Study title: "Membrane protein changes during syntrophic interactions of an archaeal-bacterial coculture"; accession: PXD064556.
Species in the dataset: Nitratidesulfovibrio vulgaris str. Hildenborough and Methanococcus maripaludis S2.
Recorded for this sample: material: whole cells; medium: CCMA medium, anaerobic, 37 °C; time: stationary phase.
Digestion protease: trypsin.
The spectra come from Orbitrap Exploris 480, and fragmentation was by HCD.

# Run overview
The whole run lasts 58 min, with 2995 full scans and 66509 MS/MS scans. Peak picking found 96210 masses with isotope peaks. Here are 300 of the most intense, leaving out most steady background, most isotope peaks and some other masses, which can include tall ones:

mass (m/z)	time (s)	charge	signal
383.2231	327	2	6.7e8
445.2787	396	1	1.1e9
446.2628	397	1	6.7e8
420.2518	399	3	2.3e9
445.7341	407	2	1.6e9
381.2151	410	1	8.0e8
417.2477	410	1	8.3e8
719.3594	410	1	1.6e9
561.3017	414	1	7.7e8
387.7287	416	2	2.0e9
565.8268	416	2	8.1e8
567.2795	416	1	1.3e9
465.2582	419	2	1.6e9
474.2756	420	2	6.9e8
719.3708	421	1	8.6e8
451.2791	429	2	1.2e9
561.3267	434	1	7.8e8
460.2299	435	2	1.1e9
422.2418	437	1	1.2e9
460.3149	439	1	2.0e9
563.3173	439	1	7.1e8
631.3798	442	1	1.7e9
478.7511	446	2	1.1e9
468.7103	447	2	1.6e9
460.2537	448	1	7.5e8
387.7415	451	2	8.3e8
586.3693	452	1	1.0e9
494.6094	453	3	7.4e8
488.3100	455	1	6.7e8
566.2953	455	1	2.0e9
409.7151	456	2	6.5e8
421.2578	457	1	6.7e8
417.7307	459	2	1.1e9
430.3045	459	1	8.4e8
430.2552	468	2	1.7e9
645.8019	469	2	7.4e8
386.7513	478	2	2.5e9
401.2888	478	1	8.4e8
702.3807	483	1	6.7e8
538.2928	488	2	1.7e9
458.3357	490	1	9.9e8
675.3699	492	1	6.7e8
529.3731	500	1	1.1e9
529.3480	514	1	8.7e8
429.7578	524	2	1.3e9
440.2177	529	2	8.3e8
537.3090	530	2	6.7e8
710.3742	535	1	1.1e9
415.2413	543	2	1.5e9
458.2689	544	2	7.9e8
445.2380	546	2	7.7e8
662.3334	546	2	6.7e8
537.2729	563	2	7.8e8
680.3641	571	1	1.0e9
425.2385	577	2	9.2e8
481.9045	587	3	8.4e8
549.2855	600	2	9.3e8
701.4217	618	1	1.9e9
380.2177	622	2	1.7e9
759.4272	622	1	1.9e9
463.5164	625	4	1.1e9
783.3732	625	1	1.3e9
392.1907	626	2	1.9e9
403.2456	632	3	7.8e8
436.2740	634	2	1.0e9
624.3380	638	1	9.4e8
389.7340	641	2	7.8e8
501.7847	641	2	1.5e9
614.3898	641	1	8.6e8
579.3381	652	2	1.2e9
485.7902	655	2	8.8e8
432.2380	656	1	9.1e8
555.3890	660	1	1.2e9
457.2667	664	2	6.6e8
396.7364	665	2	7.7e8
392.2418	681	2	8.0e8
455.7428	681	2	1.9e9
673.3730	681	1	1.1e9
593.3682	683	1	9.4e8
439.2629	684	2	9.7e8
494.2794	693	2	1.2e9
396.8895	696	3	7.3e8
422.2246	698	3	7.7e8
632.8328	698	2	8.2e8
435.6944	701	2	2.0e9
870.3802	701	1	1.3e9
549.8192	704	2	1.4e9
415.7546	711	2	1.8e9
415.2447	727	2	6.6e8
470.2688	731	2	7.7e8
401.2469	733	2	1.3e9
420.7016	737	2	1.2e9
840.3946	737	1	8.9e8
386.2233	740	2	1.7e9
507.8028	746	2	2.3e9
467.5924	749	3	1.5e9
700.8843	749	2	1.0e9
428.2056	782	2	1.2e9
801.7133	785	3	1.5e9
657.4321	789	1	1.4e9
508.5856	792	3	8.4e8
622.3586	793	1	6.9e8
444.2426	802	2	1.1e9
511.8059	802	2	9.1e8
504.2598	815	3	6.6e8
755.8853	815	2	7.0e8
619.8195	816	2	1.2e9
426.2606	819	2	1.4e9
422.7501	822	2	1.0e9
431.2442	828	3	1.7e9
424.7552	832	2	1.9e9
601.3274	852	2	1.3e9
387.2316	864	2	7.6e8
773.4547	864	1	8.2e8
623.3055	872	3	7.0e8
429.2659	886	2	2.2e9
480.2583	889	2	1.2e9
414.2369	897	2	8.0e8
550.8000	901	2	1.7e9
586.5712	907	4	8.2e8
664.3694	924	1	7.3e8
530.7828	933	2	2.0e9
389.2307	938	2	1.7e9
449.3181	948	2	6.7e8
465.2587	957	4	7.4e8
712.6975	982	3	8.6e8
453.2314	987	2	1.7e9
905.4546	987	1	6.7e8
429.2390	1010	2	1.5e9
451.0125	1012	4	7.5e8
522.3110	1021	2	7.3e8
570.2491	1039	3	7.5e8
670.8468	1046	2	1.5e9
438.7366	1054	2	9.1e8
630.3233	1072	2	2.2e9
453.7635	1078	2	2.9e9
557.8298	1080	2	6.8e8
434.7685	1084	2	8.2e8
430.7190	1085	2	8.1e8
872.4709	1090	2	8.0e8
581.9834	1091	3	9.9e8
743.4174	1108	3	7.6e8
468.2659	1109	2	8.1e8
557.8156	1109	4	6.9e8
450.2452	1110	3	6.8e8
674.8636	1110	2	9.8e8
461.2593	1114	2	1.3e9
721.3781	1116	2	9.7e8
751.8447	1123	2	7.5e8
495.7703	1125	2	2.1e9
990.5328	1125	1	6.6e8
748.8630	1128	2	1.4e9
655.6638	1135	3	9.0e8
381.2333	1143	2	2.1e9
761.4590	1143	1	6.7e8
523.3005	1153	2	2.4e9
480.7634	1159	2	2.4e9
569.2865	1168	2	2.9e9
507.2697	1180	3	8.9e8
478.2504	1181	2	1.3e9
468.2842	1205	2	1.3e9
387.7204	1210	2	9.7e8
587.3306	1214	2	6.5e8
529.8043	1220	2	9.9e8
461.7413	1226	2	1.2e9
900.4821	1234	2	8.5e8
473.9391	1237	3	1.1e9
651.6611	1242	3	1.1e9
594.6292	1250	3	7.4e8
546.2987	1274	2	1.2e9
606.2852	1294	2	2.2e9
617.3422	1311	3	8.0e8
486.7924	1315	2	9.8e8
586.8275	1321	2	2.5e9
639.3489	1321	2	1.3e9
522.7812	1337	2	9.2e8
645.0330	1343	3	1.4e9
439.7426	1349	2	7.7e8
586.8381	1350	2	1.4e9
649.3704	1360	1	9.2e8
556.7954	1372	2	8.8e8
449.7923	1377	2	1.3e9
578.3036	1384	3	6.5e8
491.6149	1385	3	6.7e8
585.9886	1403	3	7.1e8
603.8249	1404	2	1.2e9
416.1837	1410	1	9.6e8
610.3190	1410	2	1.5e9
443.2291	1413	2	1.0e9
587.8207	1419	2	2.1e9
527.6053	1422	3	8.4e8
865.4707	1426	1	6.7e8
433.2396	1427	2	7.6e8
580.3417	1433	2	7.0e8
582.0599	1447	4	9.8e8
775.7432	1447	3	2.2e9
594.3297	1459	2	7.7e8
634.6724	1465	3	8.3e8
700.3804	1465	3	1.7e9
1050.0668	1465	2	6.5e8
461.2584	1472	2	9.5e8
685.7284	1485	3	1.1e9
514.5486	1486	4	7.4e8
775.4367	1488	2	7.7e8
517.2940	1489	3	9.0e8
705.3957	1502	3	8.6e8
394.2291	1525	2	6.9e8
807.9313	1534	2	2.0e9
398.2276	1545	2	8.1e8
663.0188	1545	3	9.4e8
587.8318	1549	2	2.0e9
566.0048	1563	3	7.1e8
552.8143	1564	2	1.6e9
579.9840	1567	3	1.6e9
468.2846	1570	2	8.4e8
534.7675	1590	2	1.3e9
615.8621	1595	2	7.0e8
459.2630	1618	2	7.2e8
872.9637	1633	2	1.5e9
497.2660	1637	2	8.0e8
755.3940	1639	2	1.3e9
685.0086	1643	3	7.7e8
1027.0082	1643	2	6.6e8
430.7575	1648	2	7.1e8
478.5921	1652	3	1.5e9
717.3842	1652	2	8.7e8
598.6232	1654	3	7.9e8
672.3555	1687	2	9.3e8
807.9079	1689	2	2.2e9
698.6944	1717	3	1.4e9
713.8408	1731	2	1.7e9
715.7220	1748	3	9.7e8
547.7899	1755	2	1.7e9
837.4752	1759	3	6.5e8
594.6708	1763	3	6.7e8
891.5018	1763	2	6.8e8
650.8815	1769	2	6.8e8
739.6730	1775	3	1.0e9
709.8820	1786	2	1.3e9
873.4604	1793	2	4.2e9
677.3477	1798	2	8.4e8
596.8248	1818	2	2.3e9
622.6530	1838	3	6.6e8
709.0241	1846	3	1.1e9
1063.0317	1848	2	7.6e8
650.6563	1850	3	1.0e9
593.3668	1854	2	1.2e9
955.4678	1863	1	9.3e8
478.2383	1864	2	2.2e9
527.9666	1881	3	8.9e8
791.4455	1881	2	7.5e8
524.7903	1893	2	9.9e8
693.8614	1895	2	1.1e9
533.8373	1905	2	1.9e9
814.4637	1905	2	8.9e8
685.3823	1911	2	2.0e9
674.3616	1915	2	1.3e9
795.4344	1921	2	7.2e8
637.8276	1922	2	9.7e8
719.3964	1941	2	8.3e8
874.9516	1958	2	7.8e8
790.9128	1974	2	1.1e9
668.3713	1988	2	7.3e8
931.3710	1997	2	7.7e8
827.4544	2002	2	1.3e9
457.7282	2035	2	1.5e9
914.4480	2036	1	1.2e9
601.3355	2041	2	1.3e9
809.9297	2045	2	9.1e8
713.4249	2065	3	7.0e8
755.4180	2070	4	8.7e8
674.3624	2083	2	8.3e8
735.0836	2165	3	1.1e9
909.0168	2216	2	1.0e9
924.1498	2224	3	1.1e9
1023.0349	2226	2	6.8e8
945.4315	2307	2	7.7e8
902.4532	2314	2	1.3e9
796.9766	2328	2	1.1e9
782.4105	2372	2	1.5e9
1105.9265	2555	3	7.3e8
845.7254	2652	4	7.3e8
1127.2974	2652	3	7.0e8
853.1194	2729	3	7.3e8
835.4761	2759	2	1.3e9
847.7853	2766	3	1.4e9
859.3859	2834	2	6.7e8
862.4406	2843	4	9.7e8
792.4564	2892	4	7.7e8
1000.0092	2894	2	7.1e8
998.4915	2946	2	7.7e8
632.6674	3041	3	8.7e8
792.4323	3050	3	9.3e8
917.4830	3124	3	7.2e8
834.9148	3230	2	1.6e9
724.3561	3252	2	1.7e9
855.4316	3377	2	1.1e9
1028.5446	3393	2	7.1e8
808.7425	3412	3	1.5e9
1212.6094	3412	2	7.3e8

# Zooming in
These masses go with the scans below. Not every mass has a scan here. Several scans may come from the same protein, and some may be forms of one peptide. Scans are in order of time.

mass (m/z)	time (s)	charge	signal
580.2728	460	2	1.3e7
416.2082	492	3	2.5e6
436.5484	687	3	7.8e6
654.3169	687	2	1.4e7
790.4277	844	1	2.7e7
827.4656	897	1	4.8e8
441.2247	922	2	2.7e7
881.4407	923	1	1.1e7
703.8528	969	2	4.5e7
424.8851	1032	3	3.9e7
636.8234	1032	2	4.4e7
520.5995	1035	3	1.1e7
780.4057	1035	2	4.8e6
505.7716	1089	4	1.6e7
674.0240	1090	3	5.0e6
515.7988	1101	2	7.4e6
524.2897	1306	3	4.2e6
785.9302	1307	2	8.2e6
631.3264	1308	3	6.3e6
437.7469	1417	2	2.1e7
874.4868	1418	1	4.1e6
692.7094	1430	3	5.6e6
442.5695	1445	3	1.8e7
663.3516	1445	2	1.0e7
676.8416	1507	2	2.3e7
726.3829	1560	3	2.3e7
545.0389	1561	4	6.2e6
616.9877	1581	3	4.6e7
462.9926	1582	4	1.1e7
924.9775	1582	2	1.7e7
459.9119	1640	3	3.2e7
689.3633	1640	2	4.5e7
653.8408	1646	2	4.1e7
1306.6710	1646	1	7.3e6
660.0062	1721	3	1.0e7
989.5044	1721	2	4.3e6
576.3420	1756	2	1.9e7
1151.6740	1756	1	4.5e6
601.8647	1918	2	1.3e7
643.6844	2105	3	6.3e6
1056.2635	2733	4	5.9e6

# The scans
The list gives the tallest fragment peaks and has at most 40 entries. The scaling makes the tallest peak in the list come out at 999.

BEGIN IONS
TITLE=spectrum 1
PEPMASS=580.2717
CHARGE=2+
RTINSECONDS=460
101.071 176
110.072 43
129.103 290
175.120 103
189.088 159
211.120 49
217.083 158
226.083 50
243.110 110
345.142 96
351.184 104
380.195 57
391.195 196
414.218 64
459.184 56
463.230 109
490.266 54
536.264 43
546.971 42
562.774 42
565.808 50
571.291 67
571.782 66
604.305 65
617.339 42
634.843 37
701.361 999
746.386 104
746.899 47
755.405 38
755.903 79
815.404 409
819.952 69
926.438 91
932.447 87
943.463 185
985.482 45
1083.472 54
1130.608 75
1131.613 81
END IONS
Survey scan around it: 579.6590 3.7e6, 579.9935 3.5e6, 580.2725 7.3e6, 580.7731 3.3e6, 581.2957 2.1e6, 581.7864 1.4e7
Possible sequences:
1) SEQNPNVSER (prob. 99%)
Identified fragments: {"imm Q": 101.071, "y1": 175.120, "a2": 189.088, "b2": 217.083, "int. QN": 243.110, "b3": 345.142, "y6(2+)": 351.184, "y3": 391.195, "b4": 459.184, "y8-H2O(2+)": 463.230, "y4": 490.266, "y5": 604.305, "y6": 701.361, "y7": 815.404, "y8-NH3": 926.438, "y8": 943.463}

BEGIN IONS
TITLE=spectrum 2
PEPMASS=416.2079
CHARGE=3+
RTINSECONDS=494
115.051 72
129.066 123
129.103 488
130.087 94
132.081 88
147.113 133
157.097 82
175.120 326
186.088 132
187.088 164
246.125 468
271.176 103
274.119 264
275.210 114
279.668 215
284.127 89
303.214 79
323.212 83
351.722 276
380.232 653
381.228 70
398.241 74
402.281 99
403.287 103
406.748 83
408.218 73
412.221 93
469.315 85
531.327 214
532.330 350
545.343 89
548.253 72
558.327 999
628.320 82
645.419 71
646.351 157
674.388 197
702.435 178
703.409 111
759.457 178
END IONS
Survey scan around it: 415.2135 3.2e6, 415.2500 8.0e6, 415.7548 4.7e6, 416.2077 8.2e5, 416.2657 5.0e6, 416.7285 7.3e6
Possible sequences:
1) DDFREDPPKK (prob. 60%)
Identified fragments: {"y1-H2O": 129.103, "y1-NH3": 130.087, "y1": 147.113, "y2": 275.210, "y4": 469.315}

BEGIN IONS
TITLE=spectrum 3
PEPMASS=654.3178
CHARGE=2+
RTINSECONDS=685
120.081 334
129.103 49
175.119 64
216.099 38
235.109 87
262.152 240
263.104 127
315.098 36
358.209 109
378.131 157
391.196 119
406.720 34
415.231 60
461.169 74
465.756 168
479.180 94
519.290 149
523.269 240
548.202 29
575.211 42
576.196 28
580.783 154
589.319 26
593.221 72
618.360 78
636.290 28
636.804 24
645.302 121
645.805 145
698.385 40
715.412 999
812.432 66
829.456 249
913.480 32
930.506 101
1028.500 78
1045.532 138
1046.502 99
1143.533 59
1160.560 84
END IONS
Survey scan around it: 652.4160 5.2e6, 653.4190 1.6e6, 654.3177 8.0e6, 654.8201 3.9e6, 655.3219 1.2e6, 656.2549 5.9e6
Possible sequences:
1) FDDTNPVKESR (prob. 99%)
Identified fragments: {"imm F": 120.081, "y1": 175.119, "int. TN": 216.099, "a2": 235.109, "y2": 262.152, "b2": 263.104, "y6(2+)": 358.209, "b3": 378.131, "y3": 391.196, "y7-NH3(2+)": 406.720, "y7(2+)": 415.231, "b4-H2O": 461.169, "y8(2+)": 465.756, "b4": 479.180, "y4": 519.290, "y9(2+)": 523.269, "b5-H2O": 575.211, "b5-NH3": 576.196, "y10(2+)": 580.783, "b5": 593.221, "y5": 618.360, "precursor-NH3(2+)": 645.805, "y6-NH3": 698.385, "y6": 715.412, "y7-NH3": 812.432, "y7": 829.456, "y8-NH3": 913.480, "y8": 930.506, "y9-NH3": 1028.500, "y9": 1045.532, "y10-NH3": 1143.533, "y10": 1160.560}

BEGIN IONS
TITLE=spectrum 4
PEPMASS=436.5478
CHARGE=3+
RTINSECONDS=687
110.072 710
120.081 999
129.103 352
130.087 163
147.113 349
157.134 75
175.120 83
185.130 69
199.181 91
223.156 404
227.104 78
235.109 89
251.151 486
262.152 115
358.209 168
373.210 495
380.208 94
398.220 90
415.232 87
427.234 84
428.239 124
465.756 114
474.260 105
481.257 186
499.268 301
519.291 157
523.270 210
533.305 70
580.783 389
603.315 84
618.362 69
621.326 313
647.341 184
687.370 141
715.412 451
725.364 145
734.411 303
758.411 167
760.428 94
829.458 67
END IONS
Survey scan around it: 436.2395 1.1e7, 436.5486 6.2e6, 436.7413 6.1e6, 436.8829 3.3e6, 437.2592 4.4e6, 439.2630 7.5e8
Same neutral mass as scan 3, at another charge and at about the same time. The peaks in common include that scan's y5, y6, y6(2+), y7, y7(2+), y8(2+), y9(2+) and y10(2+).
Possible sequences:
1) FDDTNPVKESR (prob. 99%)
Identified fragments: {"imm F": 120.081, "y1": 175.120, "a2": 235.109, "y2": 262.152, "y6(2+)": 358.209, "y7(2+)": 415.232, "y8(2+)": 465.756, "y4": 519.291, "y9(2+)": 523.270, "y10(2+)": 580.783, "y5": 618.362, "y6": 715.412, "y7": 829.458}
Probably co-isolated: HLFTPEK [z=2] - y1 147.113, b2 251.151, y3 373.210, b3 398.220, y4 474.260, b4 499.268, y5 621.326, b6 725.364, y6 734.411

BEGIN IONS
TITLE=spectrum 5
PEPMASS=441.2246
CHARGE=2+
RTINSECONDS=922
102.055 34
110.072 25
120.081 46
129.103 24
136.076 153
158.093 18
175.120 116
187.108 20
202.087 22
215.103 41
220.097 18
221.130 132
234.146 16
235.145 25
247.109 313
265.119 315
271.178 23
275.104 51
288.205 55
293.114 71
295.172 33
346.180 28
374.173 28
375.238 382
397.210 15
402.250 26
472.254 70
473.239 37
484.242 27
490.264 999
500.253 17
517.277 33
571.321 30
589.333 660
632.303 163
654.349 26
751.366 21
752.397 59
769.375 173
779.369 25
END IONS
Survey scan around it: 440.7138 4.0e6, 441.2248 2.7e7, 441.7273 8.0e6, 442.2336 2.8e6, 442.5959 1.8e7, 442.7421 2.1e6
Possible sequences:
1) EYVDSIR (prob. 99%)
Identified fragments: {"a1": 102.055, "imm Y": 136.076, "y1-NH3": 158.093, "y1": 175.120, "int. VD-CO": 187.108, "int. VD": 215.103, "a2": 265.119, "y2-NH3": 271.178, "b2-H2O": 275.104, "y2": 288.205, "b2": 293.114, "y5(2+)": 295.172, "b3-H2O": 374.173, "y3": 375.238, "y4-H2O": 472.254, "y4-NH3": 473.239, "y4": 490.264, "y5-H2O": 571.321, "y5": 589.333, "y6": 752.397}

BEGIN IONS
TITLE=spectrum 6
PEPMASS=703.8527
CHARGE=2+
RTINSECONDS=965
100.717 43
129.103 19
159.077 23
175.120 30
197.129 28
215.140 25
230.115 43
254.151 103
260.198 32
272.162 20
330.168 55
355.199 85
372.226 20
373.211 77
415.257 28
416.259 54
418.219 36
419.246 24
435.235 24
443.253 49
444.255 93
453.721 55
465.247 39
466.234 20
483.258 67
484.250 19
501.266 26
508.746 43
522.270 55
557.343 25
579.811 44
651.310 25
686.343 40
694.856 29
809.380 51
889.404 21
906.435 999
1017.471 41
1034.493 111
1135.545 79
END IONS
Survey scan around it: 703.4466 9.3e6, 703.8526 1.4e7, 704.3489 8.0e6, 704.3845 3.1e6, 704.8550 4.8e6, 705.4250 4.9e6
Possible sequences:
1) GTLTQPGTESPYR (prob. 99%)
Identified fragments: {"b2": 159.077, "y1": 175.120, "int. TL-H2O": 197.129, "int. TL": 215.140, "int. TQ": 230.115, "b3-H2O": 254.151, "b3": 272.162, "b4-H2O": 355.199, "b4": 373.211, "y3": 435.235, "y8(2+)": 453.721, "b5-H2O": 483.258, "b5": 501.266, "y9-H2O(2+)": 508.746, "y4": 522.270, "y5": 651.310, "y7": 809.380, "y8-NH3": 889.404, "y8": 906.435, "y9-NH3": 1017.471, "y9": 1034.493, "y10": 1135.545}

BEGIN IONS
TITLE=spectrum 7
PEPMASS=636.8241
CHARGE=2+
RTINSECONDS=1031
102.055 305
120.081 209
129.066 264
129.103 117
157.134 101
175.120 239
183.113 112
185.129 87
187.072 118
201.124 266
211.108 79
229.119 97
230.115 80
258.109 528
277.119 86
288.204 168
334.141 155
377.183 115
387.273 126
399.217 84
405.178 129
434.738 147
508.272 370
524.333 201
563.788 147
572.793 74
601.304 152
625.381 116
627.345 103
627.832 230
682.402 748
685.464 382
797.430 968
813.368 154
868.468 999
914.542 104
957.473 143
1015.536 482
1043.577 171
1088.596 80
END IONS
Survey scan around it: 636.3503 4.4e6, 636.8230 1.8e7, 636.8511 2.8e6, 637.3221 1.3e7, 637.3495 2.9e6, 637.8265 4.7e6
Possible sequences:
1) AGEFADGTHVLR (prob. 99%)
Identified fragments: {"imm E": 102.055, "imm F": 120.081, "b2": 129.066, "y1": 175.120, "int. GE": 187.072, "a3": 230.115, "b3": 258.109, "int. EF": 277.119, "y2": 288.204, "int. GEF": 334.141, "a4": 377.183, "y3": 387.273, "y7(2+)": 399.217, "b4": 405.178, "y8(2+)": 434.738, "y9(2+)": 508.272, "y4": 524.333, "y10-H2O(2+)": 563.788, "y10(2+)": 572.793, "y11(2+)": 601.304, "y5": 625.381, "y6": 682.402, "y7": 797.430, "y8": 868.468, "y9": 1015.536}

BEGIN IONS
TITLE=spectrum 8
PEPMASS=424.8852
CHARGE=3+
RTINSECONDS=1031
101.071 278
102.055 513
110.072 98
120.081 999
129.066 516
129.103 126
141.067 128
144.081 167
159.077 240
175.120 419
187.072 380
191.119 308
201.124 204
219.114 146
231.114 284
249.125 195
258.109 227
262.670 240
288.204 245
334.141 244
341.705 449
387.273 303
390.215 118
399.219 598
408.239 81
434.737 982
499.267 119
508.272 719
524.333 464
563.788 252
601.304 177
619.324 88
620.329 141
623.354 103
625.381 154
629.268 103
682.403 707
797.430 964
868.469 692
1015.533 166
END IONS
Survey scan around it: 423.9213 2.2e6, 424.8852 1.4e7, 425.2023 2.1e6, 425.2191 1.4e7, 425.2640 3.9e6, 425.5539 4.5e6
Same neutral mass as scan 7, at another charge and at about the same time. Recurring here: that scan's y6, y7, y7(2+), y8, y8(2+), y9, y9(2+) and y11(2+).
Possible sequences:
1) AGEFADGTHVLR (prob. 99%)
Identified fragments: {"a2": 101.071, "imm E": 102.055, "imm H": 110.072, "imm F": 120.081, "b2": 129.066, "int. GT-H2O": 141.067, "int. GT": 159.077, "y1": 175.120, "int. GE": 187.072, "int. FA-CO": 191.119, "int. FA": 219.114, "b3": 258.109, "y4(2+)": 262.670, "y2": 288.204, "int. GEF": 334.141, "y6(2+)": 341.705, "y3": 387.273, "y7-H2O(2+)": 390.215, "y7(2+)": 399.219, "y8(2+)": 434.737, "y9-H2O(2+)": 499.267, "y9(2+)": 508.272, "y4": 524.333, "y10-H2O(2+)": 563.788, "y11(2+)": 601.304, "y5": 625.381, "y6": 682.403, "y7": 797.430, "y8": 868.469, "y9": 1015.533}

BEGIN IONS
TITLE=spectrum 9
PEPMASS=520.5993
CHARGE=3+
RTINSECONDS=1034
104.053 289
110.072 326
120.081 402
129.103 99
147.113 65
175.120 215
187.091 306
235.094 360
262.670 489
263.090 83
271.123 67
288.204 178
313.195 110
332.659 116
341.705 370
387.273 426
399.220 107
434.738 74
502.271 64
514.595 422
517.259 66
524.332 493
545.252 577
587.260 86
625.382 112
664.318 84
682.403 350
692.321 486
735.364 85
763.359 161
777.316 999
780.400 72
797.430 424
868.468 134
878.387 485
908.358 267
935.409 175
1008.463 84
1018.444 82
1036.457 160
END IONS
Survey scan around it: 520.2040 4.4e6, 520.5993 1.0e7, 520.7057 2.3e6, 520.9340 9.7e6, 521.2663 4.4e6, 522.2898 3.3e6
Relative to scan 8, the neutral mass is about 287.14 Da heavier. The peaks in common include that scan's y4(2+), y5, y6, y6(2+), y7, y7(2+), y8 and y8(2+). Shifted by that mass: that scan's b3 to 545.252 (b5 here).
Possible sequences:
1) MRAGEFADGTHVLR (prob. 99%)
Identified fragments: {"imm M": 104.053, "imm H": 110.072, "imm F": 120.081, "y1": 175.120, "y4(2+)": 262.670, "b2-NH3": 271.123, "y2": 288.204, "y5(2+)": 313.195, "y6(2+)": 341.705, "y3": 387.273, "y7(2+)": 399.220, "y8(2+)": 434.738, "precursor-H2O(3+)": 514.595, "a5": 517.259, "y4": 524.332, "b5": 545.252, "b11(2+)": 587.260, "y5": 625.382, "y6": 682.403, "b6": 692.321, "a7": 735.364, "b7": 763.359, "y7-NH3": 780.400, "y7": 797.430, "y8": 868.468, "b8": 878.387, "b9": 935.409, "a10": 1008.463, "b10-H2O": 1018.444, "b10": 1036.457}

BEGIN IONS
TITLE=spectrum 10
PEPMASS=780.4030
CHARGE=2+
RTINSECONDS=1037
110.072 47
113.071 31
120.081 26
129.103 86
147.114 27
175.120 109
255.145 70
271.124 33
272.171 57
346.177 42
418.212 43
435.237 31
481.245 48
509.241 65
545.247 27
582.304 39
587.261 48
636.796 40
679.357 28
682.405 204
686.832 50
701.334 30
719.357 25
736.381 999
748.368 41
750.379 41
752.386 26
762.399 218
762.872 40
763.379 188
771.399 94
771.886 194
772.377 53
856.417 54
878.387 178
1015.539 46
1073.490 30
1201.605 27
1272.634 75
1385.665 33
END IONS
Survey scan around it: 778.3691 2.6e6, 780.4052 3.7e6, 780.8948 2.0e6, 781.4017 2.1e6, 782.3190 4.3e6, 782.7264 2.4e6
Same neutral mass as scan 9, in a different charge state and at about the same time. Shared peaks include that scan's b5, b8, b11(2+), y1 and y6.
Possible sequences:
1) MRAGEFADGTHVLR (prob. 90%)
Identified fragments: {"imm H": 110.072, "imm F": 120.081, "y1": 175.120, "b2-NH3": 271.124, "b5": 545.247, "b11(2+)": 587.261, "b12(2+)": 636.796, "y6": 682.405, "precursor-H2O(2+)": 771.399, "precursor-NH3(2+)": 771.886, "b8": 878.387, "y9": 1015.539, "y11": 1201.605, "y12": 1272.634, "b13": 1385.665}

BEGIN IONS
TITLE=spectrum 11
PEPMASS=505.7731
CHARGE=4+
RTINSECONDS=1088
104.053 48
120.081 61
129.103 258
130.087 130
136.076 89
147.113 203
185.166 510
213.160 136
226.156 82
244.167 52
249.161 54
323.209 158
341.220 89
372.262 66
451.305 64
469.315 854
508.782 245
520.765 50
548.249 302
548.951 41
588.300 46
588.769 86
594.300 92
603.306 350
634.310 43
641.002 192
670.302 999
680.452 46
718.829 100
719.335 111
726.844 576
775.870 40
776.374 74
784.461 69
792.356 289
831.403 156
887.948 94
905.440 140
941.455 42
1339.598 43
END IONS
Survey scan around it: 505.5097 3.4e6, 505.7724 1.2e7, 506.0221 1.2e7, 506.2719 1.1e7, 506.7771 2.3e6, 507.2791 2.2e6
Possible sequences:
1) VLYIERDDFREDPPKK (prob. 90%)
Identified fragments: {"imm F": 120.081, "y1-H2O": 129.103, "y1-NH3": 130.087, "imm Y": 136.076, "y1": 147.113, "a2": 185.166, "b2": 213.160, "int. PK": 226.156, "int. PPK": 323.209, "y3": 372.262, "y4-H2O": 451.305, "y4": 469.315, "y8(2+)": 508.782, "int. DFRE": 548.249, "y13(3+)": 548.951, "y14(3+)": 603.306, "y15(3+)": 641.002, "b12(2+)": 776.374}

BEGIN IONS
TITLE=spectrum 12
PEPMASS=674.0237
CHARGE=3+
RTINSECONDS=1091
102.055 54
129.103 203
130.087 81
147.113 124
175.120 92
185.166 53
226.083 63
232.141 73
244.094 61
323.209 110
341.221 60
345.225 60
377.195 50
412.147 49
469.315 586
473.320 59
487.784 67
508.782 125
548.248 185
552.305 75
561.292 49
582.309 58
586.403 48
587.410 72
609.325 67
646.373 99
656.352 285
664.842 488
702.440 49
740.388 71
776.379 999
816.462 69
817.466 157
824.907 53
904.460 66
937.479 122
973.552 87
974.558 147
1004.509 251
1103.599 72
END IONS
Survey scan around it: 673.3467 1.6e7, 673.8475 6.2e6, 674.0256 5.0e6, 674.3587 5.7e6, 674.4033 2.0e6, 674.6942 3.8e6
The same neutral mass as scan 11, at another charge and at about the same time. Recurring here: scan 11's b12(2+), y1, y4 and y8(2+).
Possible sequences:
1) VLYIERDDFREDPPKK (prob. 90%)
Identified fragments: {"imm E": 102.055, "y1-H2O": 129.103, "y1-NH3": 130.087, "y1": 147.113, "a2": 185.166, "int. PPK": 323.209, "y4": 469.315, "y8(2+)": 508.782, "int. DFRE": 548.248, "b12(2+)": 776.379, "b13(2+)": 824.907, "y14(2+)": 904.460, "b15(2+)": 937.479, "b8": 1004.509}

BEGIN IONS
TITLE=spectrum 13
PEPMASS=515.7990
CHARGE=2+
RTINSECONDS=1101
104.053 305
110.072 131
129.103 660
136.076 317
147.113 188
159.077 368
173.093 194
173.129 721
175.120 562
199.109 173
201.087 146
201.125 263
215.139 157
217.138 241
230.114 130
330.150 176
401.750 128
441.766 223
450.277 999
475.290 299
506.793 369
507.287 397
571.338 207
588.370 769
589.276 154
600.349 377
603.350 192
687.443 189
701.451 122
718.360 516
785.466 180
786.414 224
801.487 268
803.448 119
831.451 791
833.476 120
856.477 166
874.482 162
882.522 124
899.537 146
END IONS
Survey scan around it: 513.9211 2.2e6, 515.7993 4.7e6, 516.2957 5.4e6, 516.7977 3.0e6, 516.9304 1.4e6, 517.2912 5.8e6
Possible sequences:
1) MPTISGLRR (prob. 85%)
Identified fragments: {"imm M": 104.053, "y1": 175.120, "b3": 330.150, "y7(2+)": 401.750, "y8-NH3(2+)": 441.766, "y8(2+)": 450.277, "precursor-H2O(2+)": 506.793, "precursor-NH3(2+)": 507.287, "y5-NH3": 571.338, "y6": 701.451, "y7-NH3": 785.466, "b8": 856.477, "y8-NH3": 882.522}

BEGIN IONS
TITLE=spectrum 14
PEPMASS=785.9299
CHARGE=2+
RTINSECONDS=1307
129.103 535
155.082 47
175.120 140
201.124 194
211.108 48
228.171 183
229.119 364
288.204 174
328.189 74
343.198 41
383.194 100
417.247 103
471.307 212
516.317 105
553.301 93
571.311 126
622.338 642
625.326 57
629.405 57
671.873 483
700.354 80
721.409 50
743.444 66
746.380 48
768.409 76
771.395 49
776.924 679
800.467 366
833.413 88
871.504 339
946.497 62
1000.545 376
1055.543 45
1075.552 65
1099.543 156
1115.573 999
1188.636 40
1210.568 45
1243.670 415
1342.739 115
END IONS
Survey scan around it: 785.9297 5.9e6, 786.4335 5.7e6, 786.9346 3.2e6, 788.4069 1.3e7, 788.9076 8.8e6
Possible sequences:
1) EVVKDEAGNIVELR (prob. 99%)
Identified fragments: {"y1": 175.120, "a2": 201.124, "b2-H2O": 211.108, "int. VK": 228.171, "b2": 229.119, "y2": 288.204, "b3": 328.189, "int. VKD": 343.198, "y3": 417.247, "y4": 516.317, "b5-H2O": 553.301, "b5": 571.311, "y11(2+)": 622.338, "y5": 629.405, "y12(2+)": 671.873, "b6": 700.354, "y13(2+)": 721.409, "y6": 743.444, "b7": 771.395, "precursor-H2O(2+)": 776.924, "y7": 800.467, "y8": 871.504, "y9": 1000.545, "b10": 1055.543, "y10": 1115.573, "y11": 1243.670, "y12": 1342.739}

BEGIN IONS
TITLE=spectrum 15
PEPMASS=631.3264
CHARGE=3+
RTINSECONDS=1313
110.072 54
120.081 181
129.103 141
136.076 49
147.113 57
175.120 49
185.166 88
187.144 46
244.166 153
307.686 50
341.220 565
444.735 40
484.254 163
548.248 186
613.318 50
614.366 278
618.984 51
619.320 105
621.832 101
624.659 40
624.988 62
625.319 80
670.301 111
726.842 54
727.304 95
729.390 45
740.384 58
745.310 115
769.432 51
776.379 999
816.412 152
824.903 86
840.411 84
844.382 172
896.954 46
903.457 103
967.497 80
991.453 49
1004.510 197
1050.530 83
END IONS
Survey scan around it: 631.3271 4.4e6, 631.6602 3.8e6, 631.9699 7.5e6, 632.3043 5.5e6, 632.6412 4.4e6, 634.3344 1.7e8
Against scan 12, the neutral mass is about 128.09 Da lighter. The peaks in common include that scan's b8, b12(2+), b13(2+) and y1. Moved by the same mass, divided by the ion's charge: scan 12's y4 to 341.220 (y3 here), y8(2+) to 444.735 (y7(2+) here), y14(2+) to 840.411 (y13(2+) here).
Possible sequences:
1) VLYIERDDFREDPPK (prob. 90%)
Identified fragments: {"imm F": 120.081, "y1-H2O": 129.103, "imm Y": 136.076, "y1": 147.113, "a2": 185.166, "y2": 244.166, "y3": 341.220, "y7(2+)": 444.735, "int. DFRE": 548.248, "precursor-H2O(3+)": 625.319, "b12(2+)": 776.379, "b13(2+)": 824.903, "y13(2+)": 840.411, "y14(2+)": 896.954, "b8": 1004.510}
Probably co-isolated: GRADDETVFSSDPVATAR [z=3] - y1 175.120, y6 614.366, y7 729.390, b7 745.310, b8 844.382, y9 903.457, b9 991.453, y10 1050.530

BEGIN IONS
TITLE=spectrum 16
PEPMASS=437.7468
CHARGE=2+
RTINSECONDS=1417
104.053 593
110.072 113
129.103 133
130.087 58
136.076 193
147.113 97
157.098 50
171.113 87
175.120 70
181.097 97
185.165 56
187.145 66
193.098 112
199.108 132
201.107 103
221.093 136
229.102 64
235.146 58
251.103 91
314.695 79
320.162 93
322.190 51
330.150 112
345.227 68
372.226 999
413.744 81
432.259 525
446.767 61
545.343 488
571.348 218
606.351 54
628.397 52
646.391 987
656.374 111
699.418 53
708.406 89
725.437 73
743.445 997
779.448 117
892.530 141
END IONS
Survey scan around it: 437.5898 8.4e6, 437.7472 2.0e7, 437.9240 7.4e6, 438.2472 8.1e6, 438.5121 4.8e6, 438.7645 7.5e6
Compared with scan 13, the neutral mass is about 156.10 Da lighter. The peaks in common include scan 13's b3 and y1. Moved by the same mass, divided by the ion's charge: that scan's y6 to 545.343 (y5 here), y8(2+) to 372.226 (y7(2+) here).
Possible sequences:
1) MPTISGLR (prob. 99%)
Identified fragments: {"imm M": 104.053, "int. GL": 171.113, "y1": 175.120, "int. PT-H2O": 181.097, "int. PT": 199.108, "a2": 201.107, "b2": 229.102, "y6-H2O(2+)": 314.695, "b3": 330.150, "y3": 345.227, "y7(2+)": 372.226, "y4": 432.259, "y5": 545.343, "y6": 646.391, "y7-H2O": 725.437, "y7": 743.445}

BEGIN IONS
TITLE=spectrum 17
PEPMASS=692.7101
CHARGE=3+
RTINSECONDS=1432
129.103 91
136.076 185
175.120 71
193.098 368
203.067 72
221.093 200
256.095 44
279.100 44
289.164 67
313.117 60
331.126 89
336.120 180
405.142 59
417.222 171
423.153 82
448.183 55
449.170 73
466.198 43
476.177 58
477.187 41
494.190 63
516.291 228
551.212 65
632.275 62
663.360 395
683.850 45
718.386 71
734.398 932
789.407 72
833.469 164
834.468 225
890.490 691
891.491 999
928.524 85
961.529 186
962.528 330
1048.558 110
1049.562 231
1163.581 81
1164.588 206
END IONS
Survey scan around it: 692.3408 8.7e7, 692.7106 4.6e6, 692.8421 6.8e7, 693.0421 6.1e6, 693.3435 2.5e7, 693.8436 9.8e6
Possible sequences:
1) VKGTLHWVSAAHAVESEVR (prob. 60%)
Identified fragments: {"y1": 175.120, "y6": 718.386, "y7": 789.407}
Probably co-isolated: GYDSAGVAFVQNR [z=2] - b2 221.093, y2 289.164, b3 336.120, y3 417.222, b4 423.153, b5 494.190, y4 516.291, b6 551.212, y5 663.360, y6 734.398, y7 833.469, y8 890.490, y10 1048.558, y11 1163.581

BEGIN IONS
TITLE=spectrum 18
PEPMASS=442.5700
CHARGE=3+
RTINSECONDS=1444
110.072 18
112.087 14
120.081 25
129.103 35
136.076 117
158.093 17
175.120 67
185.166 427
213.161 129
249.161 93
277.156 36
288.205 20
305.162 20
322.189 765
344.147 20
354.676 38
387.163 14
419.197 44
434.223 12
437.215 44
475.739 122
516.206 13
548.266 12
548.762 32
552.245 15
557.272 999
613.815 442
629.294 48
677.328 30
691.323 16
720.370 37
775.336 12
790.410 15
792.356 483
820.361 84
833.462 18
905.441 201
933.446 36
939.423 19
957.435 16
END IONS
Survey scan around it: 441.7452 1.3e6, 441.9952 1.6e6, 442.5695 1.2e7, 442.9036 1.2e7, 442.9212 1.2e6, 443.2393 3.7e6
Possible sequences:
1) VLYIERDDFR (prob. 99%)
Identified fragments: {"imm R-NH3": 112.087, "imm F": 120.081, "imm Y": 136.076, "y1-NH3": 158.093, "y1": 175.120, "a2": 185.166, "b2": 213.161, "int. LY-CO": 249.161, "int. LY": 277.156, "y2-NH3": 305.162, "y2": 322.189, "y5(2+)": 354.676, "int. RDD": 387.163, "y6(2+)": 419.197, "y3": 437.215, "y7(2+)": 475.739, "int. ERDD": 516.206, "y8-H2O(2+)": 548.266, "y8-NH3(2+)": 548.762, "y4": 552.245, "y8(2+)": 557.272, "y9(2+)": 613.815, "y5-NH3": 691.323, "y6-NH3": 820.361, "y7-NH3": 933.446}

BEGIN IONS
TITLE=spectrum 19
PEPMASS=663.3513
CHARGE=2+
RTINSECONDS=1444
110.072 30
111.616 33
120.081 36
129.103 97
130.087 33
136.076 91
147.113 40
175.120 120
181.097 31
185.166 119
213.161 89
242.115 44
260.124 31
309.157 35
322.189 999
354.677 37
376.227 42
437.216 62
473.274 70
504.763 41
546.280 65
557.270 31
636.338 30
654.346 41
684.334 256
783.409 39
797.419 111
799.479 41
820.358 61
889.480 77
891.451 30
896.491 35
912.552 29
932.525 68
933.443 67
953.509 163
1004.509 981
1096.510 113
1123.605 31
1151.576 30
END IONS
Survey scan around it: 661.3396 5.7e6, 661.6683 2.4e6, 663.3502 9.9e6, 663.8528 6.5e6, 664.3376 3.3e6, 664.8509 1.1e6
The same neutral mass as scan 18, in a different charge state and at about the same time. Shared peaks include scan 18's b2, y1, y2, y3, y5(2+) and y8(2+).
Possible sequences:
1) VLYIERDDFR (prob. 99%)
Identified fragments: {"imm F": 120.081, "imm Y": 136.076, "y1": 175.120, "a2": 185.166, "b2": 213.161, "y2": 322.189, "y5(2+)": 354.677, "b3": 376.227, "y3": 437.216, "y8(2+)": 557.270, "precursor-H2O(2+)": 654.346, "y6-NH3": 820.358, "b7": 889.480, "y7-NH3": 933.443, "b8": 1004.509, "y8-NH3": 1096.510, "b9": 1151.576}

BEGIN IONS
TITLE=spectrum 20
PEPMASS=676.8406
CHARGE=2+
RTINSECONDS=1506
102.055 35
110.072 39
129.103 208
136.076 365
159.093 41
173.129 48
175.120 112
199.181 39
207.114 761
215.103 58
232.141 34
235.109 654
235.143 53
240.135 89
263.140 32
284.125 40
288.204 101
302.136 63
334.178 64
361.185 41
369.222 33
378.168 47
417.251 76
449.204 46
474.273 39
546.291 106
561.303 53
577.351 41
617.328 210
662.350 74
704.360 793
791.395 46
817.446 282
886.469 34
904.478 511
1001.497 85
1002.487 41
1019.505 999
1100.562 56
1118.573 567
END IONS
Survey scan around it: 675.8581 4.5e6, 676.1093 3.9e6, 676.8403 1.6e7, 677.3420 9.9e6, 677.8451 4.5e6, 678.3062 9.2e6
Possible sequences:
1) AYVDSLSAEEIR (prob. 99%)
Identified fragments: {"imm E": 102.055, "imm Y": 136.076, "y1": 175.120, "a2": 207.114, "int. VD": 215.103, "b2": 235.109, "int. YV-CO": 235.143, "int. YV": 263.140, "int. VDS-H2O": 284.125, "y2": 288.204, "int. VDS": 302.136, "b3": 334.178, "int. YVD": 378.168, "y3": 417.251, "b4": 449.204, "y4": 546.291, "y5": 617.328, "y6": 704.360, "y7": 817.446, "y8-H2O": 886.469, "y8": 904.478, "y9-H2O": 1001.497, "y9-NH3": 1002.487, "y9": 1019.505, "y10-H2O": 1100.562, "y10": 1118.573}

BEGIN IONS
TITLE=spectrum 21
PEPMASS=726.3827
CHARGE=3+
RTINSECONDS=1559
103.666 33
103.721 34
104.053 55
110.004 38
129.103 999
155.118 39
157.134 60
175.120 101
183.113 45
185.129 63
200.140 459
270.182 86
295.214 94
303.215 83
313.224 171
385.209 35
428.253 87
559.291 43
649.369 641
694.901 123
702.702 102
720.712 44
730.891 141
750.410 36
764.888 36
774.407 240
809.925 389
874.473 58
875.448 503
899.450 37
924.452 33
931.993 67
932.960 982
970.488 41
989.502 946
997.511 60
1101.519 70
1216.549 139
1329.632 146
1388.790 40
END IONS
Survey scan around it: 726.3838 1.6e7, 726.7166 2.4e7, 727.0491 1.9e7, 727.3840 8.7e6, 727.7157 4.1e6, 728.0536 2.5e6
Possible sequences:
1) AKIDMASPNVVMRDPTLYR (prob. 90%)
Identified fragments: {"imm M": 104.053, "y1": 175.120, "b2-NH3": 183.113, "b2": 200.140, "b3-H2O": 295.214, "b3": 313.224, "b4": 428.253, "b5": 559.291, "y5": 649.369, "y18(3+)": 702.702, "precursor-NH3(3+)": 720.712, "y12(2+)": 730.891, "b14(2+)": 764.888, "y13(2+)": 774.407, "y14(2+)": 809.925, "y15(2+)": 875.448, "y16-NH3(2+)": 924.452, "y16(2+)": 932.960, "y17(2+)": 989.502}

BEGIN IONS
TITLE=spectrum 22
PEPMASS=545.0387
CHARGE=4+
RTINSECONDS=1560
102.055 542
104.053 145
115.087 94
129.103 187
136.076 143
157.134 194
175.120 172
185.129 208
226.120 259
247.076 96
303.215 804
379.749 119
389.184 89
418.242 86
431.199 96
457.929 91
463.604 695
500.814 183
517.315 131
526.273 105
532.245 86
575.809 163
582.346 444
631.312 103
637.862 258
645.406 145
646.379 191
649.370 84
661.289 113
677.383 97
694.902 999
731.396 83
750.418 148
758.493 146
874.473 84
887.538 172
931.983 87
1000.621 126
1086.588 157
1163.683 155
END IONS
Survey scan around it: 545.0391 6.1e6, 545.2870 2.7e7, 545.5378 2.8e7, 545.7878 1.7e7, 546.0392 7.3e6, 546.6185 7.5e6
Possible sequences:
1) AKIDMASPNVVMRDPTLYR (prob. 60%)
Identified fragments: {"imm M": 104.053, "imm Y": 136.076, "y1": 175.120, "y8(2+)": 526.273, "y9(2+)": 575.809, "y5": 649.370}

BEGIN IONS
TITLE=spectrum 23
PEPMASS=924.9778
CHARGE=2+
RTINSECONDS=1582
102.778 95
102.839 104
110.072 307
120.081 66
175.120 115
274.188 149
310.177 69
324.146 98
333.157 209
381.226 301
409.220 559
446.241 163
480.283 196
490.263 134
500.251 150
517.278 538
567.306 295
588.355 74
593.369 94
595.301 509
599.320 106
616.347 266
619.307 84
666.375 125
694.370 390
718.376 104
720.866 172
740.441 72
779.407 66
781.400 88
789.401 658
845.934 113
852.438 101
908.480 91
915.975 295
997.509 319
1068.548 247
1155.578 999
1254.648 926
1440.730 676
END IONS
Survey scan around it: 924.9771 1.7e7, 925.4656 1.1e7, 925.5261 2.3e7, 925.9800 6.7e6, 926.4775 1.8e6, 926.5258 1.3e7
Possible sequences:
1) GTLHWVSAAHAVESEVR (prob. 99%)
Identified fragments: {"imm H": 110.072, "y1": 175.120, "y2": 274.188, "int. HW": 324.146, "a4": 381.226, "b4": 409.220, "y4": 490.263, "a5": 567.306, "b5": 595.301, "y5": 619.307, "a6": 666.375, "b6": 694.370, "y6": 718.376, "y13(2+)": 720.866, "b7": 781.400, "y15(2+)": 845.934, "b8": 852.438, "precursor-H2O(2+)": 915.975, "y9": 997.509, "y10": 1068.548, "y11": 1155.578, "y12": 1254.648, "y13": 1440.730}

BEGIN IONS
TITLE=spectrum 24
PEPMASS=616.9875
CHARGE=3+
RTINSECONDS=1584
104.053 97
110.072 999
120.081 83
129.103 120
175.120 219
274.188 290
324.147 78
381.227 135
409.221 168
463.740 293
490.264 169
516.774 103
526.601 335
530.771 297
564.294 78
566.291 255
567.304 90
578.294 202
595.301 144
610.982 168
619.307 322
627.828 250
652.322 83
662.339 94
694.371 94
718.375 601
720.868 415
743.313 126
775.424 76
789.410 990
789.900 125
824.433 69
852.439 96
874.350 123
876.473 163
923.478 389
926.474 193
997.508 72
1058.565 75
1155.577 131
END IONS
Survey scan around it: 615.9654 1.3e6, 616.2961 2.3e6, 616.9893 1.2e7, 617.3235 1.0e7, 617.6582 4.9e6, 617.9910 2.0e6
Same neutral mass as scan 23, in a different charge state and at about the same time. Recurring here: that scan's y1, y2, y4, y5, y6, y9, y11 and y13(2+).
Possible sequences:
1) GTLHWVSAAHAVESEVR (prob. 99%)
Identified fragments: {"imm H": 110.072, "y1": 175.120, "y2": 274.188, "int. HW": 324.147, "a4": 381.227, "b4": 409.221, "y8(2+)": 463.740, "y4": 490.264, "y14(3+)": 526.601, "b10(2+)": 530.771, "y15(3+)": 564.294, "b11(2+)": 566.291, "a5": 567.304, "y11(2+)": 578.294, "b5": 595.301, "precursor-H2O(3+)": 610.982, "y5": 619.307, "y12(2+)": 627.828, "b6": 694.371, "y6": 718.375, "y13(2+)": 720.868, "y7": 789.410, "b8": 852.439, "b9": 923.478, "y8": 926.474, "y9": 997.508, "y11": 1155.577}
Probably co-isolated: AAGHDYQMVTLEDVTAK [z=3] - y6 662.339, b7 743.313, y7 775.424, b8 874.350, y8 876.473

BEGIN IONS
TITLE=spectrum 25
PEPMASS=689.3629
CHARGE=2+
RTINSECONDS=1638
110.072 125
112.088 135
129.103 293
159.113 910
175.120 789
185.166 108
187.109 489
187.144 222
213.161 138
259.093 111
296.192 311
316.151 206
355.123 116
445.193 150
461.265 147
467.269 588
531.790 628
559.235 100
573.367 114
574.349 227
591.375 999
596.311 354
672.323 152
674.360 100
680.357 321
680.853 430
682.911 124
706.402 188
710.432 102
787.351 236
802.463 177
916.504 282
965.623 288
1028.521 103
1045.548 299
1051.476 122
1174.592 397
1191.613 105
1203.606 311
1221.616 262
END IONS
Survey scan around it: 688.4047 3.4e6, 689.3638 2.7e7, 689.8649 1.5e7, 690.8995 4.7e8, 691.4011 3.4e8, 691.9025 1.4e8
Possible sequences:
1) SVEENLDLFRR (prob. 99%)
Identified fragments: {"imm R-NH3": 112.088, "a2": 159.113, "y1": 175.120, "b2": 187.109, "int. EE": 259.093, "b3": 316.151, "b4": 445.193, "y3-NH3": 461.265, "y7(2+)": 467.269, "y8(2+)": 531.790, "b5": 559.235, "y4-H2O": 573.367, "y4-NH3": 574.349, "y4": 591.375, "y9(2+)": 596.311, "b6": 672.323, "precursor-H2O(2+)": 680.357, "precursor-NH3(2+)": 680.853, "y5": 706.402, "b7": 787.351, "y6-NH3": 802.463, "y7-NH3": 916.504, "y8-NH3": 1045.548, "y9-NH3": 1174.592, "y9": 1191.613, "b10": 1203.606}

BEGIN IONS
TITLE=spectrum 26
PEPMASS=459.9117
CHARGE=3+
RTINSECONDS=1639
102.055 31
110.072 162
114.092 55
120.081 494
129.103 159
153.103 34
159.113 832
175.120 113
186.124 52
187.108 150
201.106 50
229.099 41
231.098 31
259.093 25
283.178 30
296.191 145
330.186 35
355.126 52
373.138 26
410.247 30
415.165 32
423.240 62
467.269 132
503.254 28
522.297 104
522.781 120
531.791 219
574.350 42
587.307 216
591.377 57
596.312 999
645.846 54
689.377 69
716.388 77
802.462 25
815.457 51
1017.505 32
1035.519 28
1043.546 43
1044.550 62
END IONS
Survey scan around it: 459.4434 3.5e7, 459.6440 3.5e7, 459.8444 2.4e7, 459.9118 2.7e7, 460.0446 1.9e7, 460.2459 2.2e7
Same neutral mass as scan 25, at another charge and at about the same time. The peaks in common include that scan's b2, y1, y4, y7(2+), y8(2+) and y9(2+).
Possible sequences:
1) SVEENLDLFRR (prob. 99%)
Identified fragments: {"imm E": 102.055, "imm F": 120.081, "a2": 159.113, "y1": 175.120, "b2": 187.108, "int. EE-CO": 231.098, "int. EE": 259.093, "y4(2+)": 296.191, "int. EEN-H2O": 355.126, "int. EEN": 373.138, "y6(2+)": 410.247, "y7(2+)": 467.269, "y8-H2O(2+)": 522.781, "y8(2+)": 531.791, "y4-NH3": 574.350, "y9-H2O(2+)": 587.307, "y4": 591.377, "y9(2+)": 596.312, "y10(2+)": 645.846, "y5-NH3": 689.377, "y6-NH3": 802.462}
Probably co-isolated: FPGKPMADIHGVPMVGHVTFR [z=5] - y3 423.240, y6 716.388, y7 815.457, y9 1043.546

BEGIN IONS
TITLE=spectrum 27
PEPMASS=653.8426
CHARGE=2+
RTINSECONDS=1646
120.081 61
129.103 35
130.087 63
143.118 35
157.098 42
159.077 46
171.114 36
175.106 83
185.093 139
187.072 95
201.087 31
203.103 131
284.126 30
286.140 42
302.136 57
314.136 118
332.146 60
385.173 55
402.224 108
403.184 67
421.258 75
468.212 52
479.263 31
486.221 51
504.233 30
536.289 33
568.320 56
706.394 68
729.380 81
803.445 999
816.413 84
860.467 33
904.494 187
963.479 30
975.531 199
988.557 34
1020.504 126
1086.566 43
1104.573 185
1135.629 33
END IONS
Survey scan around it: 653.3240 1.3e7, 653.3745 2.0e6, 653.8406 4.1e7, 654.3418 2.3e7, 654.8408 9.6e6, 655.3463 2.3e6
Possible sequences:
1) TTEATPGLDFVR (prob. 99%)
Identified fragments: {"imm F": 120.081, "int. GL-CO": 143.118, "int. GL": 171.114, "b2-H2O": 185.093, "int. EA": 201.087, "b2": 203.103, "int. TEA-H2O": 284.126, "int. GLD": 286.140, "int. TEA": 302.136, "b3-H2O": 314.136, "b3": 332.146, "b4-H2O": 385.173, "y7(2+)": 402.224, "b4": 403.184, "y3": 421.258, "y9-H2O(2+)": 479.263, "b5-H2O": 486.221, "b5": 504.233, "y4": 536.289, "y6": 706.394, "y7": 803.445, "y8": 904.494, "y9": 975.531, "y10-H2O": 1086.566, "y10": 1104.573}

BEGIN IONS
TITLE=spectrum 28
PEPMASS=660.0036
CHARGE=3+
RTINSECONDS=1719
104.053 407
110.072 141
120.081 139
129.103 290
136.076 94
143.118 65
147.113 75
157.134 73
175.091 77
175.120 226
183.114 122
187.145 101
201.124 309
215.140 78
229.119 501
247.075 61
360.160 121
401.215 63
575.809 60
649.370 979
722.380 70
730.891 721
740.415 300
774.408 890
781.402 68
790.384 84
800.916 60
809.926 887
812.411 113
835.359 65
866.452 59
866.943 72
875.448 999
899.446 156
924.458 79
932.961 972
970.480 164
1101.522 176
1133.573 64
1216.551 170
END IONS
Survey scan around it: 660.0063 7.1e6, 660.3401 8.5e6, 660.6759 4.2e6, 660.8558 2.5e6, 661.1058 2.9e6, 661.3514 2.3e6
Against scan 21, the neutral mass is about 199.14 Da lighter. Shared peaks include that scan's y1, y5, y12(2+), y13(2+), y14(2+), y15(2+) and y16(2+). Moved by the same mass: scan 21's b4 to 229.119 (b2 here), b5 to 360.160 (b3 here).
Possible sequences:
1) IDMASPNVVMRDPTLYR (prob. 99%)
Identified fragments: {"imm M": 104.053, "imm Y": 136.076, "y1": 175.120, "int. TL-CO": 187.145, "a2": 201.124, "int. TL": 215.140, "b2": 229.119, "int. DM": 247.075, "b3": 360.160, "y9(2+)": 575.809, "y5": 649.370, "y12-NH3(2+)": 722.380, "y12(2+)": 730.891, "y13(2+)": 774.408, "y14-H2O(2+)": 800.916, "y14(2+)": 809.926, "y15(2+)": 875.448, "y16(2+)": 932.961, "y9-NH3": 1133.573}

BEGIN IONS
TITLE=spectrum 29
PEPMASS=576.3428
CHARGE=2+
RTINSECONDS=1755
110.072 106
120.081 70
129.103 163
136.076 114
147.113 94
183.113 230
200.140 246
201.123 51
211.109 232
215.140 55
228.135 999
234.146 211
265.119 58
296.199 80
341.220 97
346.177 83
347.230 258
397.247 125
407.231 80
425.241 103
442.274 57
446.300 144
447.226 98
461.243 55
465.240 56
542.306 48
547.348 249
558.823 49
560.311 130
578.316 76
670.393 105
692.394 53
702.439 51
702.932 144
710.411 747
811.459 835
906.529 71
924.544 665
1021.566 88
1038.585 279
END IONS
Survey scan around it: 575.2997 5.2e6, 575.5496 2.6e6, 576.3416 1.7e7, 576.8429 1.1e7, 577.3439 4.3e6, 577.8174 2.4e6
Possible sequences:
1) LNLTYTVLSK (prob. 99%)
Identified fragments: {"y1-H2O": 129.103, "imm Y": 136.076, "y1": 147.113, "int. TV-H2O": 183.113, "a2": 200.140, "int. TV": 201.123, "b2-NH3": 211.109, "int. LT": 215.140, "b2": 228.135, "y2": 234.146, "int. TY": 265.119, "b3": 341.220, "y3": 347.230, "b4-NH3": 425.241, "y4": 446.300, "int. TYTV": 465.240, "y5": 547.348, "y6-H2O": 692.394, "y6": 710.411, "y7": 811.459, "y8-H2O": 906.529, "y8": 924.544, "y9-NH3": 1021.566, "y9": 1038.585}

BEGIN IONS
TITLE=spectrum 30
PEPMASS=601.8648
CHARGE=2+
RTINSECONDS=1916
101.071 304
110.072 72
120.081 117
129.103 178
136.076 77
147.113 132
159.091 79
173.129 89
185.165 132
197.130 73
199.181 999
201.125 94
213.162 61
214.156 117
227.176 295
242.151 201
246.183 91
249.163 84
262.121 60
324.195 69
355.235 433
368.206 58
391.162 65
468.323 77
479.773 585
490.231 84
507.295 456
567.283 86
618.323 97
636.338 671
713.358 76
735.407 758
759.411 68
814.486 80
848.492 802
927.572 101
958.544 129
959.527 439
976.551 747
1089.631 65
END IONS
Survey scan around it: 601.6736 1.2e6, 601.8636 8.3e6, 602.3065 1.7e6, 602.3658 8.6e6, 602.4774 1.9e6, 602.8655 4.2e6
Possible sequences:
1) LIQLVEGGFVK (prob. 99%)
Identified fragments: {"imm Q": 101.071, "imm F": 120.081, "y1-H2O": 129.103, "y1": 147.113, "int. LV-CO": 185.165, "a2": 199.181, "int. LV": 213.162, "int. IQ-CO": 214.156, "b2": 227.176, "int. IQ": 242.151, "y2": 246.183, "int. GGF": 262.121, "b3": 355.235, "y7(2+)": 368.206, "int. EGGF": 391.162, "b4": 468.323, "y9-H2O(2+)": 479.773, "y5": 507.295, "y6-H2O": 618.323, "y6": 636.338, "y7": 735.407, "y8": 848.492, "y9-H2O": 958.544, "y9-NH3": 959.527, "y9": 976.551, "y10": 1089.631}

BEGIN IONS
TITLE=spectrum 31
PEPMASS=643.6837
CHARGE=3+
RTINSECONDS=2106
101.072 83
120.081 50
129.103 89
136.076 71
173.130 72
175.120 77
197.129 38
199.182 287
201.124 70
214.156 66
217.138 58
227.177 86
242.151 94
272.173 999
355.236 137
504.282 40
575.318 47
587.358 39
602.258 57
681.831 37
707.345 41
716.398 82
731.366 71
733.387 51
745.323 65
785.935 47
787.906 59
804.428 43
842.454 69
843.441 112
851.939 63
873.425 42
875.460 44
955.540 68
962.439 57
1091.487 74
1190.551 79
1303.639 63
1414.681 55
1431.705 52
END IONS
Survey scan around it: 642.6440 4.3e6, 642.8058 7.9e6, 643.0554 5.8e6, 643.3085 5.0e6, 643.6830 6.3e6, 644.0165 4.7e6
Against scan 30, the neutral mass is about 726.31 Da heavier. The peaks in common include scan 30's b2 and b3. Moved by the same mass, divided by the ion's charge: that scan's y1 to 873.425 (y7 here), y7(2+) to 731.366 (y13(2+) here).
Possible sequences:
1) LIQLVEGGFVKGWDDPR (prob. 99%)
Identified fragments: {"imm Q": 101.072, "imm F": 120.081, "y1": 175.120, "a2": 199.182, "int. IQ-CO": 214.156, "b2": 227.177, "int. IQ": 242.151, "y2": 272.173, "b3": 355.236, "y12(2+)": 681.831, "y13(2+)": 731.366, "y6": 745.323, "y14(2+)": 787.906, "y15(2+)": 851.939, "y7": 873.425}
Probably co-isolated: ISIDRAWIVAASAAGATAGK [z=3] - b2 201.124, y6 504.282, y7 575.318, y9 733.387, y10 804.428, b7 842.454, y11 875.460, b8 955.540

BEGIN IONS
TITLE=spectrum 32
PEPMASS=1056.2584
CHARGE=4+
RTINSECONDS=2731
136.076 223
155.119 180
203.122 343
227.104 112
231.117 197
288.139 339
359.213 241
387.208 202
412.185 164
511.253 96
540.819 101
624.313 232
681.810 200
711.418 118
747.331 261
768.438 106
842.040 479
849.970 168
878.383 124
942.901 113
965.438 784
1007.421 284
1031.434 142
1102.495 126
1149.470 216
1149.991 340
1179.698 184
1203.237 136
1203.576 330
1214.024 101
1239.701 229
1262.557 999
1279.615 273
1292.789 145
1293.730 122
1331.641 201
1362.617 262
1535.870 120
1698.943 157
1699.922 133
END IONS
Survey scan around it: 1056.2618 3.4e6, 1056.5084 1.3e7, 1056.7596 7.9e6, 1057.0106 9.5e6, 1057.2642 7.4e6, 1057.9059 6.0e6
Possible sequences:
1) VMGVLDPIRVVIENYPEGQVEEFDMPYHPEDASFGSR (prob. 99%)
Identified fragments: {"imm Y": 136.076, "a2": 203.122, "int. PE": 227.104, "b2": 231.117, "b3": 288.139, "a4": 359.213, "b4": 387.208, "int. PEGQ": 412.185, "int. PEGQV": 511.253, "b10(2+)": 540.819, "y6": 624.313, "y12(2+)": 681.810, "b13(2+)": 711.418, "y13(2+)": 747.331, "b14(2+)": 768.438, "y22(3+)": 842.040, "b15(2+)": 849.970, "y15(2+)": 878.383, "y16(2+)": 942.901, "y9": 965.438, "y17(2+)": 1007.421, "y10": 1102.495, "b11": 1179.698, "y31(3+)": 1203.237, "y31(3+) isotope": 1203.576, "y21(2+)": 1214.024, "y22(2+)": 1262.557, "b12": 1292.789, "y12": 1362.617, "b14": 1535.870, "b15": 1698.943}

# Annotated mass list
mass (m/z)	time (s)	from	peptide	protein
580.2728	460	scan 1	SEQNPNVSER	glnS
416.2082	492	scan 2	DDFREDPPKK (uncertain)	glnS, if the peptide is right
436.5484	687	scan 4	FDDTNPVKESR	glnS
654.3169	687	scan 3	FDDTNPVKESR	glnS
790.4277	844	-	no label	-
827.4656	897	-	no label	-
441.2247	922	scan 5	EYVDSIR	glnS
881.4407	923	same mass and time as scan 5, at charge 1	EYVDSIR	glnS
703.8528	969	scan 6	GTLTQPGTESPYR	glnS
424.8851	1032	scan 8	AGEFADGTHVLR	glnS
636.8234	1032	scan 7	AGEFADGTHVLR	glnS
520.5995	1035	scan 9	MRAGEFADGTHVLR	glnS
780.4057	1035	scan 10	MRAGEFADGTHVLR	glnS
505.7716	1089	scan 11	VLYIERDDFREDPPKK	glnS
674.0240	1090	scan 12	VLYIERDDFREDPPKK	glnS
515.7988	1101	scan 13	MPTISGLRR	glnS
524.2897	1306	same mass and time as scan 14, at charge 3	EVVKDEAGNIVELR	glnS
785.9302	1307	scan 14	EVVKDEAGNIVELR	glnS
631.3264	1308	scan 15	VLYIERDDFREDPPK	glnS
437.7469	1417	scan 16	MPTISGLR	glnS
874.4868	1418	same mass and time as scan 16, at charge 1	MPTISGLR	glnS
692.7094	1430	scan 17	VKGTLHWVSAAHAVESEVR (uncertain)	glnS, if the peptide is right
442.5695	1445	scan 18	VLYIERDDFR	glnS
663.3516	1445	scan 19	VLYIERDDFR	glnS
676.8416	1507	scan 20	AYVDSLSAEEIR	glnS
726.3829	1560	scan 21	AKIDMASPNVVMRDPTLYR	glnS
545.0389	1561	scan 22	AKIDMASPNVVMRDPTLYR (uncertain)	glnS, if the peptide is right
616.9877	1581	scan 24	GTLHWVSAAHAVESEVR	glnS
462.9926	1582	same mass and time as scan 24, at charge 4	GTLHWVSAAHAVESEVR	glnS
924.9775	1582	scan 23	GTLHWVSAAHAVESEVR	glnS
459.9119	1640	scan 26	SVEENLDLFRR	glnS
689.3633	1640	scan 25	SVEENLDLFRR	glnS
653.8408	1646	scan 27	TTEATPGLDFVR	glnS
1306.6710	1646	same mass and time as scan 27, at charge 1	TTEATPGLDFVR	glnS
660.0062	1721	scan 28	IDMASPNVVMRDPTLYR	glnS
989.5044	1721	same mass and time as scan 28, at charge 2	IDMASPNVVMRDPTLYR	glnS
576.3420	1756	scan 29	LNLTYTVLSK	glnS
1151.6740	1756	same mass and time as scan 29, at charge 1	LNLTYTVLSK	glnS
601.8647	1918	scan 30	LIQLVEGGFVK	glnS
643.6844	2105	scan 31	LIQLVEGGFVKGWDDPR	glnS
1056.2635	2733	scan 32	VMGVLDPIRVVIENYPEGQVEEFDMPYHPEDASFGSR	glnS

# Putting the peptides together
- Scans 1, 3, 4, 5, 6, 7, 8, 9, 10, 11, 12, 13, 14, 15, 16, 18, 19, 20, 21, 23, 24, 25, 26, 27, 28, 29, 30, 31 and 32: 22 peptides of Glutamine--tRNA ligase (glnS, Q727A5, Nitratidesulfovibrio vulgaris). These scans cover residues 2-23, 77-94, 131-142, 146-158, 161-204, 272-281, 284-309, 353-389, 396-411, 433-446 and 466-482 of its 570 residues. Scans 2, 17 and 22 may belong here too.